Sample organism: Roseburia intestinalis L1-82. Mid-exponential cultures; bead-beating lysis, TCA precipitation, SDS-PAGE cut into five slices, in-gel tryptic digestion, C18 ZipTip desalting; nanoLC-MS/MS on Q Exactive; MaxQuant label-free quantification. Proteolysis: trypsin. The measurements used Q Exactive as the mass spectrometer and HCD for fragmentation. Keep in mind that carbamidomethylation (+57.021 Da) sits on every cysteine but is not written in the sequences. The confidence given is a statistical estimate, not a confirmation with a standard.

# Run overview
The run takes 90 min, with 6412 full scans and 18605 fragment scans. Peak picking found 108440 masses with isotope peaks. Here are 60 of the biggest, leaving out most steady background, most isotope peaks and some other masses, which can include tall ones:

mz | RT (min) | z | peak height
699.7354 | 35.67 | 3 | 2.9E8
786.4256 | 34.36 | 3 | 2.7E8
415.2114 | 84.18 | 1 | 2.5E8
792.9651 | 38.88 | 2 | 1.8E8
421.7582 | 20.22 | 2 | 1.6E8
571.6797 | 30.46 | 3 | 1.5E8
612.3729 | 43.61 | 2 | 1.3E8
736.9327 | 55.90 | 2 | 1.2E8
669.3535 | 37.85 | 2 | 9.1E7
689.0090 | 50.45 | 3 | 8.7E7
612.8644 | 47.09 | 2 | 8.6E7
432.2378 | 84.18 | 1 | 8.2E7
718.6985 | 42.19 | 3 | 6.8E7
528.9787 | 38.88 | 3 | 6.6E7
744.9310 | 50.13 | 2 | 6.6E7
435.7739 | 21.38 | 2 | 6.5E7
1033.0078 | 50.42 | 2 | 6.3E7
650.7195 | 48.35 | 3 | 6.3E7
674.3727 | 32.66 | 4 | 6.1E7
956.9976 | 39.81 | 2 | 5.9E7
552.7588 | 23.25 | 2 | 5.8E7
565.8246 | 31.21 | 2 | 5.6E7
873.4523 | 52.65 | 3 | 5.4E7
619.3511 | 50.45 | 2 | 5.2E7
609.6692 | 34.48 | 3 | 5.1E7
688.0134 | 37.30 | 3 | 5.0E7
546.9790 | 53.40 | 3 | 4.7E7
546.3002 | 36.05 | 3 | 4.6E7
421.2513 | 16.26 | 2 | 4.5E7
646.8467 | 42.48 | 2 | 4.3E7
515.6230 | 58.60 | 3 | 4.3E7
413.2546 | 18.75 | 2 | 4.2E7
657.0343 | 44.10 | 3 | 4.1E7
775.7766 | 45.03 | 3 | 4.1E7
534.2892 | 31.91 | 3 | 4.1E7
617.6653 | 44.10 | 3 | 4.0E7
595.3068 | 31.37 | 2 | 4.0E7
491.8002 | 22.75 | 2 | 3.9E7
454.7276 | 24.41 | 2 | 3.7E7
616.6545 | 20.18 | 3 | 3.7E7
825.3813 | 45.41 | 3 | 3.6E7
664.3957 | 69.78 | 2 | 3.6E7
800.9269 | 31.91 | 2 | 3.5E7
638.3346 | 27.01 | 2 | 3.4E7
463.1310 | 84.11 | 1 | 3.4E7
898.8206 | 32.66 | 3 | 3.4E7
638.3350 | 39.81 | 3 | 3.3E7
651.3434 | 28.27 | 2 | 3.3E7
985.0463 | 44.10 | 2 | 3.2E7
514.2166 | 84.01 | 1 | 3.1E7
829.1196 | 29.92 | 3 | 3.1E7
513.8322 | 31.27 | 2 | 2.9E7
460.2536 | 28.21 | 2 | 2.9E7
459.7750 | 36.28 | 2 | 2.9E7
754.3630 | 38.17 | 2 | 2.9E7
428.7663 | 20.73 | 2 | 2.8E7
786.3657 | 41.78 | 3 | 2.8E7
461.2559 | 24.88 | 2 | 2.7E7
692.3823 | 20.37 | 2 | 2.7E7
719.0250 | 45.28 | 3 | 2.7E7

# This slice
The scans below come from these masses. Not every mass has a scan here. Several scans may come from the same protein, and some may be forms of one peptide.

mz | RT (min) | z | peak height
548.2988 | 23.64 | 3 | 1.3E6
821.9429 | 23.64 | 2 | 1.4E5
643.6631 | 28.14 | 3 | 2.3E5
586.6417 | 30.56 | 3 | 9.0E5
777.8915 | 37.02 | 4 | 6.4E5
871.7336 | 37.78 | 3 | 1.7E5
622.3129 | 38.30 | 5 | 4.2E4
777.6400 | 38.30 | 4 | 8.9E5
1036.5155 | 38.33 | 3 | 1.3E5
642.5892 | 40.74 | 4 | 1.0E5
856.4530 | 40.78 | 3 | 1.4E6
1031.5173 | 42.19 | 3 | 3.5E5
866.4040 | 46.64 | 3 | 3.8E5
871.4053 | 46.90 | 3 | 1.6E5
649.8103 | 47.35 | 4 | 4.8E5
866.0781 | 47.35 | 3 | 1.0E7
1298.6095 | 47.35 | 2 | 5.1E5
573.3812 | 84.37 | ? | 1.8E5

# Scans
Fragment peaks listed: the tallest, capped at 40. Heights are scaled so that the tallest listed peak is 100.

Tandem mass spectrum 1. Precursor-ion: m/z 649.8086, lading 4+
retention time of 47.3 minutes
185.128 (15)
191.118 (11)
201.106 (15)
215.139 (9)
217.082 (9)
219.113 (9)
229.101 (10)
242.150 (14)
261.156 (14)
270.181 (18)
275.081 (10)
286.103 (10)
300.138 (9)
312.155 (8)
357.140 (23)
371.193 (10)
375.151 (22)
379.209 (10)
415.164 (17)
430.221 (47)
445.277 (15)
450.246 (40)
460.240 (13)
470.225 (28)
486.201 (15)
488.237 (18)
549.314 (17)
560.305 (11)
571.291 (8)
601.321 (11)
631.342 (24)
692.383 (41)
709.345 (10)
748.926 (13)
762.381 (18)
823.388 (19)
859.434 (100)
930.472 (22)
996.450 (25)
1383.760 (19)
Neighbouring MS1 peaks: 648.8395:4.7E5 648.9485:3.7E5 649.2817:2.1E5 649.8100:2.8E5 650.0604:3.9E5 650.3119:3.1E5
Interpretation: ASDTIISAASCTTNCLAPMADALNK
ID confidence: probable, 90%
Not ruled out: none
From: Glyceraldehyde-3-phosphate dehydrogenase (gap, C7GDN3)
What each peak is: 185.13 = internal LA; 201.11 = internal PM-CO; 215.14 = internal TI; 217.08 = internal DT; 229.10 = internal PM; 261.16 = y2; 275.08 = internal NC; 300.14 = internal APM; 357.14 = b4-H2O; 371.19 = internal ADAL; 375.15 = b4; 415.16 = internal PMAD; 430.22 = y8(2+); 445.28 = y4; 460.24 = a5; 470.23 = b5-H2O; 486.20 = internal PMADA; 488.24 = b5; 560.31 = y5; 601.32 = b6; 631.34 = y6; 762.38 = y7; 859.43 = y8; 930.47 = y9

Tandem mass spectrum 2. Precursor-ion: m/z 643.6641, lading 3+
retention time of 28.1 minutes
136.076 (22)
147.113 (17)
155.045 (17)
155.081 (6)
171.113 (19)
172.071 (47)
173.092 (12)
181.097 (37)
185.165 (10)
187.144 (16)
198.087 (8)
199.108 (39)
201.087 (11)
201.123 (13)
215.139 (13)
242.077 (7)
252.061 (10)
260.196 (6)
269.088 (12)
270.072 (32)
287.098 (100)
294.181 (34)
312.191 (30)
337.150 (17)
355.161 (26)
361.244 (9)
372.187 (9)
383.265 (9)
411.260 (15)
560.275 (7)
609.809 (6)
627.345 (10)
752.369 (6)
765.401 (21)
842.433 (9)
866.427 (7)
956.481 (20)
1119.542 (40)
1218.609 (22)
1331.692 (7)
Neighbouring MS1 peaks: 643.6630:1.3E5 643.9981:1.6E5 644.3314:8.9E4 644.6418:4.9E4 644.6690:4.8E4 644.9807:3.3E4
Interpretation: GNDLPTIVYNTNHETLK
ID confidence: confident, 99%
Not ruled out: none
From: Glyceraldehyde-3-phosphate dehydrogenase (gap, C7GDN3)
What each peak is: 136.08 = imm. Y; 147.11 = y1; 155.05 = b2-NH3; 171.11 = internal PT-CO; 172.07 = b2; 181.10 = internal PT-H2O; 187.14 = internal TI-CO; 199.11 = internal PT; 215.14 = internal TI; 260.20 = y2; 269.09 = b3-H2O; 270.07 = b3-NH3; 287.10 = b3; 294.18 = internal LPT-H2O; 312.19 = internal LPT; 361.24 = y3; 411.26 = internal PTIV; 560.28 = y9(2+); 609.81 = y10(2+); 627.35 = y5; 765.40 = y13(2+); 842.43 = y7; 956.48 = y8; 1119.54 = y9; 1218.61 = y10; 1331.69 = y11

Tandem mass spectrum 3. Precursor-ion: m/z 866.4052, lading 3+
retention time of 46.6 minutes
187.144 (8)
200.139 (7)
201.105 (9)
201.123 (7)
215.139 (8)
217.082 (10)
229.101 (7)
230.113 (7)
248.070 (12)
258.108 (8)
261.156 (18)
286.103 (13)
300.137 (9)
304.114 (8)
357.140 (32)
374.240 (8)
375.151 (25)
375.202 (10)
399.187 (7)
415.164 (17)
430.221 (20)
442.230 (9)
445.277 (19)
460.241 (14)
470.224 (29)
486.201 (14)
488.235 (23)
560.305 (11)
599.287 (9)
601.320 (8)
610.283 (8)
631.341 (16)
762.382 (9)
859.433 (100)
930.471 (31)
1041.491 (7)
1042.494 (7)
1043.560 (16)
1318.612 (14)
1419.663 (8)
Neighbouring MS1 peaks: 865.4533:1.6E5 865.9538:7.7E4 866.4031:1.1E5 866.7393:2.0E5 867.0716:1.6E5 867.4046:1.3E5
Against scan 1, this peptide measures about 0.99 Da heavier. The peaks in common include scan 1's y2, y4, y5, y6, y7, y8, y8(2+) and y9.
Interpretation: ASDTIISAASCTTN(deam)CLAPMADALNK
ID confidence: confident, 98%
Not ruled out: none
From: Glyceraldehyde-3-phosphate dehydrogenase (gap, C7GDN3)
What each peak is: 187.14 = internal TI-CO; 201.11 = internal PM-CO; 201.12 = internal IS; 215.14 = internal TI; 217.08 = internal DT; 229.10 = internal PM; 230.11 = internal SAA; 248.07 = internal SC; 258.11 = internal ADA; 261.16 = y2; 286.10 = internal SDT-H2O; 300.14 = internal APM; 304.11 = internal SDT; 357.14 = b4-H2O; 374.24 = y3; 375.15 = b4; 415.16 = internal PMAD; 430.22 = y8(2+); 445.28 = y4; 460.24 = a5; 470.22 = b5-H2O; 486.20 = internal PMADA; 488.24 = b5; 560.31 = y5; 599.29 = internal PMADAL; 601.32 = b6; 631.34 = y6; 762.38 = y7; 859.43 = y8; 930.47 = y9; 1043.56 = y10; 1318.61 = y12; 1419.66 = y13

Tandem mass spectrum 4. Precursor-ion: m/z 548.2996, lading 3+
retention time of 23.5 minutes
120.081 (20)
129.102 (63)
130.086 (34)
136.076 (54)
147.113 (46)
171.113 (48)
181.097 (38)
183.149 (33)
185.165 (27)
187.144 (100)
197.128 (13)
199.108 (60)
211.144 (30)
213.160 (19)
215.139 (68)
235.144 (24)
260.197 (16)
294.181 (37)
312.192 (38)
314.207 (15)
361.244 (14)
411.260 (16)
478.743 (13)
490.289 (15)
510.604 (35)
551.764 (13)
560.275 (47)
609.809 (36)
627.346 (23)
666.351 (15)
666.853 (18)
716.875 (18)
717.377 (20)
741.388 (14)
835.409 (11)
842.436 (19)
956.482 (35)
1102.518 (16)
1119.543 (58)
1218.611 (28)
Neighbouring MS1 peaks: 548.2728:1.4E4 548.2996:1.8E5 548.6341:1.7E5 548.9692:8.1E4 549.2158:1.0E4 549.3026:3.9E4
Relative to scan 2, this peptide measures about 286.09 Da lighter. Shared peaks include scan 2's y3, y5, y7, y8, y9, y9(2+), y10 and y10(2+).
Interpretation: LPTIVYNTNHETLK
ID confidence: confident, 99%
Not ruled out: none
From: Glyceraldehyde-3-phosphate dehydrogenase (gap, C7GDN3)
What each peak is: 129.10 = y1-H2O; 130.09 = y1-NH3; 136.08 = imm. Y; 147.11 = y1; 171.11 = internal PT-CO; 181.10 = internal PT-H2O; 183.15 = a2; 185.17 = internal IV-CO; 187.14 = internal TI-CO; 197.13 = internal TI-H2O; 199.11 = internal PT; 211.14 = b2; 213.16 = internal IV; 215.14 = internal TI; 260.20 = y2; 294.18 = b3-H2O; 312.19 = b3; 314.21 = internal TIV; 361.24 = y3; 411.26 = internal PTIV; 478.74 = y8(2+); 490.29 = y4; 510.60 = y13(3+); 551.76 = y9-NH3(2+); 560.28 = y9(2+); 609.81 = y10(2+); 627.35 = y5; 666.35 = y11(2+); 666.85 = y11(2+) 13C; 716.88 = y12(2+); 717.38 = y12(2+) 13C; 741.39 = y6; 842.44 = y7; 956.48 = y8; 1102.52 = y9-NH3; 1119.54 = y9; 1218.61 = y10

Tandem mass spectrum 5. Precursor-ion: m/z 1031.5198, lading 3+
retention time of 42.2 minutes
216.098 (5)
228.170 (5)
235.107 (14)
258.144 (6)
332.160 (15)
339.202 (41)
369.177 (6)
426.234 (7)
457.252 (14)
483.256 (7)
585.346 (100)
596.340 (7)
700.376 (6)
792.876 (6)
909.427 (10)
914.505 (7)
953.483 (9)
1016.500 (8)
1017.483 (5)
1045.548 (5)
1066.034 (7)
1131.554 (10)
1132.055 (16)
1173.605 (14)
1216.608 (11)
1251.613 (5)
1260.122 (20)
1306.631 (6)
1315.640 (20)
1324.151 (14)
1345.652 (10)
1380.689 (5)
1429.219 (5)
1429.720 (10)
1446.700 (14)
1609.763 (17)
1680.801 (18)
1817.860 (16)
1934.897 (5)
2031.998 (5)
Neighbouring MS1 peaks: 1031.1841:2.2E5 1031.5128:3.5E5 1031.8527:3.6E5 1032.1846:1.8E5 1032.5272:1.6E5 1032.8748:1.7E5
Interpretation: YAPIQSGIMVTIHAYTGDQMTLDGPQRK selected as M+1
ID confidence: confident, 99%
Not ruled out: none
From: Glyceraldehyde-3-phosphate dehydrogenase (gap, C7GDN3)
What each peak is: 216.10 = internal QS; 235.11 = b2; 258.14 = internal SGI; 332.16 = b3; 339.20 = internal PIQ; 426.23 = internal PIQS; 483.26 = internal PIQSG; 585.35 = y5; 596.34 = internal PIQSGI; 700.38 = y6; 909.43 = y16(2+); 914.51 = y8; 1016.50 = y18(2+); 1045.55 = y9; 1066.03 = y19(2+); 1131.55 = y20(2+); 1132.06 = y20(2+) 13C; 1173.61 = y10; 1216.61 = y22(2+); 1251.61 = y23-NH3(2+); 1260.12 = y23(2+); 1315.64 = y24-NH3(2+); 1324.15 = y24(2+); 1345.65 = y12; 1380.69 = y25(2+); 1429.22 = y26(2+); 1429.72 = y26(2+) 13C; 1446.70 = y13; 1609.76 = y14; 1680.80 = y15; 1817.86 = y16; 2032.00 = y18

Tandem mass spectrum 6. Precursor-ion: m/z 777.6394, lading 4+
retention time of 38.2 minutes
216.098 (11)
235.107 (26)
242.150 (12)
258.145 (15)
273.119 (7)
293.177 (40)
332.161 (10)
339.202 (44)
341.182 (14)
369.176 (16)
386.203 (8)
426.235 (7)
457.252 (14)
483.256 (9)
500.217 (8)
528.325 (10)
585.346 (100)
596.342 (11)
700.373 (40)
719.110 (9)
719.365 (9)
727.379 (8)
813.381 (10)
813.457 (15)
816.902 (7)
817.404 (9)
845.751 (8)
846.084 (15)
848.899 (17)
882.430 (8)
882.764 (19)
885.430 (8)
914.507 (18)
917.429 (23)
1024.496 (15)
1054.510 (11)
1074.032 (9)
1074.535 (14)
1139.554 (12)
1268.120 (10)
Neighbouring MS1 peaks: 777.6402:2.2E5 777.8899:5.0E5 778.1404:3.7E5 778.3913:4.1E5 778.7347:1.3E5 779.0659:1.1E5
Interpretation: YAPIQSGIMVTIHAYTGDQM(ox)TLDGPQRK
ID confidence: confident, 99%
Not ruled out: none
From: Glyceraldehyde-3-phosphate dehydrogenase (gap, C7GDN3)
What each peak is: 216.10 = internal QS; 235.11 = b2; 242.15 = internal IQ; 258.15 = internal SGI; 273.12 = internal QSG; 293.18 = y5(2+); 332.16 = b3; 339.20 = internal PIQ; 386.20 = internal IQSG; 426.24 = internal PIQS; 483.26 = internal PIQSG; 528.33 = y4; 585.35 = y5; 596.34 = internal PIQSGI; 700.37 = y6; 719.11 = y26(4+); 719.37 = y26(4+) 13C; 813.38 = y14(2+); 813.46 = y7; 816.90 = y15-CH4SO(2+); 817.40 = y15-CH4SO(2+) 13C; 845.75 = y23(3+); 846.08 = y23(3+) 13C; 848.90 = y15(2+); 885.43 = y16-CH4SO(2+); 914.51 = y8; 917.43 = y16(2+); 1024.50 = y18(2+); 1074.03 = y19(2+); 1074.54 = y19(2+) 13C; 1139.55 = y20(2+); 1268.12 = y23(2+)

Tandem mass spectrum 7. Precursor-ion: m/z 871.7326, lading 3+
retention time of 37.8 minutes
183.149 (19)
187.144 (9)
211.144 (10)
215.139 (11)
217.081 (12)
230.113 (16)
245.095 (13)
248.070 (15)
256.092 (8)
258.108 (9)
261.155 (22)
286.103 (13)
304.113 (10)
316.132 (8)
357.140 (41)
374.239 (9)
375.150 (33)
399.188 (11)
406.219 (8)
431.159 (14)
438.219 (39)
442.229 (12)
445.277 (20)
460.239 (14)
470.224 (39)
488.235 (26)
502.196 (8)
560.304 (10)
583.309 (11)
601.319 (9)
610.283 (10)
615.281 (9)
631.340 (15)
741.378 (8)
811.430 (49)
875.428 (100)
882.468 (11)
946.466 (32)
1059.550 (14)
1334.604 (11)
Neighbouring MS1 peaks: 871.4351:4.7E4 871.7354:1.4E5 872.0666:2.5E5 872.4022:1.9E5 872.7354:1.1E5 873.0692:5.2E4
Compared with scan 3, the neutral mass is about 15.98 Da heavier. Shared peaks include that scan's b4, b5, b6, y2, y3, y4, y5 and y6. Moved by the same mass, divided by the ion's charge: scan 3's y8 to 875.43, y8(2+) to 438.22, y9 to 946.47, y10 to 1059.55, y12 to 1334.60.
Interpretation: ASDTIISAASCTTN(deam)CLAPM(ox)ADALNK
ID confidence: probable, 95%
Not ruled out: none
From: Glyceraldehyde-3-phosphate dehydrogenase (gap, C7GDN3)
What each peak is: 187.14 = internal TI-CO; 215.14 = internal TI; 217.08 = internal DT; 230.11 = internal SAA; 245.10 = internal PM(ox); 248.07 = internal SC; 256.09 = b3-H2O; 258.11 = internal ADA; 261.16 = y2; 286.10 = internal SDT-H2O; 304.11 = internal SDT; 316.13 = internal APM(ox); 357.14 = b4-H2O; 374.24 = y3; 375.15 = b4; 406.22 = y8-CH4SO(2+); 431.16 = internal PM(ox)AD; 438.22 = y8(2+); 445.28 = y4; 460.24 = a5; 470.22 = b5-H2O; 488.24 = b5; 502.20 = internal PM(ox)ADA; 560.30 = y5; 583.31 = b6-H2O; 601.32 = b6; 615.28 = internal PM(ox)ADAL; 631.34 = y6; 741.38 = b8-H2O; 811.43 = y8-CH4SO; 875.43 = y8; 882.47 = y9-CH4SO; 946.47 = y9; 1059.55 = y10; 1334.60 = y12

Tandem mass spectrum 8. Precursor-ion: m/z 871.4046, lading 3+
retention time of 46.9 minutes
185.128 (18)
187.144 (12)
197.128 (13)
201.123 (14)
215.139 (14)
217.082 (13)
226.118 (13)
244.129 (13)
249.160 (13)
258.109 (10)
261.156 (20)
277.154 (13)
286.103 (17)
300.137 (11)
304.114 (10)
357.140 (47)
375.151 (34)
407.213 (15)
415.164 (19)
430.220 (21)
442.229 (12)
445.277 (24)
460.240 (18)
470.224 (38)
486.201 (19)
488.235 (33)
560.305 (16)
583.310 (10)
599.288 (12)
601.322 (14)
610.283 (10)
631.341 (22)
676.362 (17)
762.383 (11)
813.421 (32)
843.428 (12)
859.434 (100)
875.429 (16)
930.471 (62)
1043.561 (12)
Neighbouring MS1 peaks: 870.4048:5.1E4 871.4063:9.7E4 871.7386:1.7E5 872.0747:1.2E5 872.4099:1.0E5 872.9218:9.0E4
Relative to scan 7, the neutral mass is about 0.98 Da lighter. The peaks in common include that scan's b4, b5, b6, y2, y4, y5, y6 and y8.
Interpretation: ASDTIISAASCTTNCLAPM(ox)ADALNK
ID confidence: probable, 90%
Not ruled out: none
From: Glyceraldehyde-3-phosphate dehydrogenase (gap, C7GDN3)
What each peak is: 244.13 = y2-NH3; 258.11 = internal ADA; 261.16 = y2; 286.10 = internal SDT-H2O; 304.11 = internal SDT; 357.14 = b4-H2O; 375.15 = b4; 445.28 = y4; 460.24 = a5; 470.22 = b5-H2O; 488.24 = b5; 560.31 = y5; 583.31 = b6-H2O; 601.32 = b6; 631.34 = y6; 875.43 = y8

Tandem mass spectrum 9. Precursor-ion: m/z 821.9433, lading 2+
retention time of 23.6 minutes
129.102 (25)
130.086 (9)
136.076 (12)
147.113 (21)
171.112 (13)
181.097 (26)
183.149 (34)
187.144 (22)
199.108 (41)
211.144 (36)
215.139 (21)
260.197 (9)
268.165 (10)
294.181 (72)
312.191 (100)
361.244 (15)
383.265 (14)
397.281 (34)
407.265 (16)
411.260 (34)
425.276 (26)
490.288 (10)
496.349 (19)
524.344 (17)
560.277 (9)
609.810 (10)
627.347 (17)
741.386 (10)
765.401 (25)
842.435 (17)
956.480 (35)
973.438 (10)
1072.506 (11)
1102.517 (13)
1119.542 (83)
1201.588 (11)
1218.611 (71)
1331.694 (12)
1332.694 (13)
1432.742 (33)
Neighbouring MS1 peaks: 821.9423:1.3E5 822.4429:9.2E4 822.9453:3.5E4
Same neutral mass as scan 4, at another charge and at about the same time. Shared peaks include that scan's y5, y6, y7, y8, y9, y9(2+), y10 and y10(2+).
Interpretation: LPTIVYNTNHETLK
ID confidence: confident, 99%
Not ruled out: none
From: Glyceraldehyde-3-phosphate dehydrogenase (gap, C7GDN3)
What each peak is: 129.10 = y1-H2O; 130.09 = y1-NH3; 136.08 = imm. Y; 147.11 = y1; 171.11 = internal PT-CO; 181.10 = internal PT-H2O; 183.15 = a2; 187.14 = internal TI-CO; 199.11 = internal PT; 211.14 = b2; 215.14 = internal TI; 260.20 = y2; 294.18 = b3-H2O; 312.19 = b3; 361.24 = y3; 397.28 = a4; 407.27 = b4-H2O; 411.26 = internal PTIV; 425.28 = b4; 490.29 = y4; 496.35 = a5; 524.34 = b5; 560.28 = y9(2+); 609.81 = y10(2+); 627.35 = y5; 741.39 = y6; 765.40 = y13(2+); 842.44 = y7; 956.48 = y8; 1102.52 = y9-NH3; 1119.54 = y9; 1201.59 = y10-NH3; 1218.61 = y10; 1331.69 = y11; 1332.69 = y11 13C; 1432.74 = y12

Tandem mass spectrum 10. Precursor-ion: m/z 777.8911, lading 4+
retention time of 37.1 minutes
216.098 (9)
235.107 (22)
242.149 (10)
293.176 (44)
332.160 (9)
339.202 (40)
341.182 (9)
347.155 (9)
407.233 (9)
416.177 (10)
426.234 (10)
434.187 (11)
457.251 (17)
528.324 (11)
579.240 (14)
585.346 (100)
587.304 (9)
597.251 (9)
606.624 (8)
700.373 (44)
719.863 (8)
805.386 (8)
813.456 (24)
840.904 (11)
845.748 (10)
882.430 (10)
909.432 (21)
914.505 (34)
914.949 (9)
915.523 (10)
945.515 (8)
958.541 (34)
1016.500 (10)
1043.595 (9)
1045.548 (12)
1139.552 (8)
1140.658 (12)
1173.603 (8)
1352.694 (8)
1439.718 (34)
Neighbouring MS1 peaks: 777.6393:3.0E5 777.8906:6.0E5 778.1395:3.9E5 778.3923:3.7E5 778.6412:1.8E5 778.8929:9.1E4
Interpretation: YAPIQSGIM(ox)VTIHAYTGDQMTLDGPQRK selected as M+1
ID confidence: confident, 98%
Not ruled out: none
From: Glyceraldehyde-3-phosphate dehydrogenase (gap, C7GDN3)
What each peak is: 216.10 = internal QS; 235.11 = b2; 242.15 = internal IQ; 293.18 = y5(2+); 332.16 = b3; 339.20 = internal PIQ; 407.23 = y7(2+); 426.23 = internal PIQS; 528.32 = y4; 585.35 = y5; 587.30 = y10(2+); 606.62 = y16(3+); 700.37 = y6; 805.39 = y14(2+); 813.46 = y7; 840.90 = y15(2+); 845.75 = y23(3+); 909.43 = y16(2+); 914.51 = y8; 1016.50 = y18(2+); 1045.55 = y9; 1139.55 = y20(2+); 1173.60 = y10

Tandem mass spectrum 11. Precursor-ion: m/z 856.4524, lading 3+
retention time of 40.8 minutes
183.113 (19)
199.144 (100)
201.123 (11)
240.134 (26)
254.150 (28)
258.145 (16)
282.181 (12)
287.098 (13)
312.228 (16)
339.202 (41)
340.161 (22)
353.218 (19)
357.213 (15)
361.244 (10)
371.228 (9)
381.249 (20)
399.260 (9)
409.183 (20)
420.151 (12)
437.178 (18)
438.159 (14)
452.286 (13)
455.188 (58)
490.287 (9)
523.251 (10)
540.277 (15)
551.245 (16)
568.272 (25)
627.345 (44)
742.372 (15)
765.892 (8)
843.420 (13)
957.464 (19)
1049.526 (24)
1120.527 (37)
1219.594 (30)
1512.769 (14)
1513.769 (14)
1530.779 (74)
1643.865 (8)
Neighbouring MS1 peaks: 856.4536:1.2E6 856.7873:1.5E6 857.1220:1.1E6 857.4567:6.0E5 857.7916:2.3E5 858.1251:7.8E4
Compared with scan 4, the neutral mass is about 924.46 Da heavier. The peaks in common include that scan's y3, y4 and y5.
Interpretation: VVISAPAGNDLPTIVYNTN(deam)HETLK
ID confidence: confident, 99%
Not ruled out: none
From: Glyceraldehyde-3-phosphate dehydrogenase (gap, C7GDN3)
What each peak is: 183.11 = internal IS-H2O; 199.14 = b2; 201.12 = internal IS; 240.13 = internal APA; 287.10 = internal GND; 312.23 = b3; 340.16 = internal PAGN; 361.24 = y3; 371.23 = internal VISA; 381.25 = b4-H2O; 399.26 = b4; 452.29 = b5-H2O; 455.19 = internal PAGND; 490.29 = y4; 568.27 = internal PAGNDL; 627.35 = y5; 742.37 = y6; 765.89 = y13(2+); 843.42 = y7; 957.46 = y8; 1049.53 = y19(2+); 1120.53 = y9; 1219.59 = y10; 1512.77 = y13-H2O; 1513.77 = y13-H2O 13C; 1530.78 = y13; 1643.87 = y14

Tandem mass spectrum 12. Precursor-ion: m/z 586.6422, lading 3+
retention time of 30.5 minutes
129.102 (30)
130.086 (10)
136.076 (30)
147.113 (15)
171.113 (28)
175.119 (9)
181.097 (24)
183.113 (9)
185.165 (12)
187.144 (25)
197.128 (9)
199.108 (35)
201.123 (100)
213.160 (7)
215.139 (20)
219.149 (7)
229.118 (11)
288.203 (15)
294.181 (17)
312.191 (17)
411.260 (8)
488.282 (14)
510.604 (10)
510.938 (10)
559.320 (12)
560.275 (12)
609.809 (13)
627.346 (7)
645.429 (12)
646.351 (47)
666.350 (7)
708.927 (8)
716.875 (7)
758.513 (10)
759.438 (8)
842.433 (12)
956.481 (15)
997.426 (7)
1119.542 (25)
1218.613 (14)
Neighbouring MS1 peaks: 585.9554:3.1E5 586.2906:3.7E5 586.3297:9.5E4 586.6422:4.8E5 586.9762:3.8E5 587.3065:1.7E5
Against scan 4, the neutral mass is about 115.03 Da heavier. Shared peaks include that scan's y8, y9, y9(2+), y10, y10(2+), y11(2+), y12(2+) and y13(3+).
Interpretation: DLPTIVYNTNHETLK
ID confidence: confident, 99%
Not ruled out: none
From: Glyceraldehyde-3-phosphate dehydrogenase (gap, C7GDN3)
What each peak is: 129.10 = y1-H2O; 130.09 = y1-NH3; 136.08 = imm. Y; 147.11 = y1; 171.11 = internal PT-CO; 181.10 = internal PT-H2O; 185.17 = internal IV-CO; 187.14 = internal TI-CO; 197.13 = internal TI-H2O; 199.11 = internal PT; 201.12 = a2; 213.16 = internal IV; 215.14 = internal TI; 229.12 = b2; 294.18 = internal LPT-H2O; 312.19 = internal LPT; 411.26 = internal PTIV; 510.60 = y13(3+); 510.94 = y13(3+) 13C; 560.28 = y9(2+); 609.81 = y10(2+); 627.35 = y5; 666.35 = y11(2+); 716.88 = y12(2+); 842.43 = y7; 956.48 = y8; 1119.54 = y9; 1218.61 = y10

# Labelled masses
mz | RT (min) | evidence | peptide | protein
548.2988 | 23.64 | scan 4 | LPTIVYNTNHETLK | gap
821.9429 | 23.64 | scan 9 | LPTIVYNTNHETLK | gap
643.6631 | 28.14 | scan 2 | GNDLPTIVYNTNHETLK | gap
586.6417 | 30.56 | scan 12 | DLPTIVYNTNHETLK | gap
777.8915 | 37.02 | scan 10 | YAPIQSGIM(ox)VTIHAYTGDQMTLDGPQRK selected as M+1 | gap
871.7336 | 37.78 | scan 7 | ASDTIISAASCTTN(deam)CLAPM(ox)ADALNK | gap
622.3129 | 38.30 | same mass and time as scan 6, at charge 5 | YAPIQSGIMVTIHAYTGDQM(ox)TLDGPQRK | gap
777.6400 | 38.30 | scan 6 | YAPIQSGIMVTIHAYTGDQM(ox)TLDGPQRK | gap
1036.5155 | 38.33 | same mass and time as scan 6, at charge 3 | YAPIQSGIMVTIHAYTGDQM(ox)TLDGPQRK | gap
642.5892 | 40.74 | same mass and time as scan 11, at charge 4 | VVISAPAGNDLPTIVYNTN(deam)HETLK | gap
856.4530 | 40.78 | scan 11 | VVISAPAGNDLPTIVYNTN(deam)HETLK | gap
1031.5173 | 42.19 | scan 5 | YAPIQSGIMVTIHAYTGDQMTLDGPQRK selected as M+1 | gap
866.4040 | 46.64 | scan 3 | ASDTIISAASCTTN(deam)CLAPMADALNK | gap
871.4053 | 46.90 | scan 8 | ASDTIISAASCTTNCLAPM(ox)ADALNK | gap
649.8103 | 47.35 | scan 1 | ASDTIISAASCTTNCLAPMADALNK | gap
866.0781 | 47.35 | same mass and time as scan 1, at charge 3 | ASDTIISAASCTTNCLAPMADALNK | gap
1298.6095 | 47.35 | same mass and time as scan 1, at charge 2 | ASDTIISAASCTTNCLAPMADALNK | gap
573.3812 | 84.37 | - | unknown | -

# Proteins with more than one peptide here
- Scans 1, 2, 3, 4, 5, 6, 7, 8, 9, 10, 11 and 12: 6 peptides of Glyceraldehyde-3-phosphate dehydrogenase (gap, C7GDN3). These scans cover residues 119-195 of its 338 residues.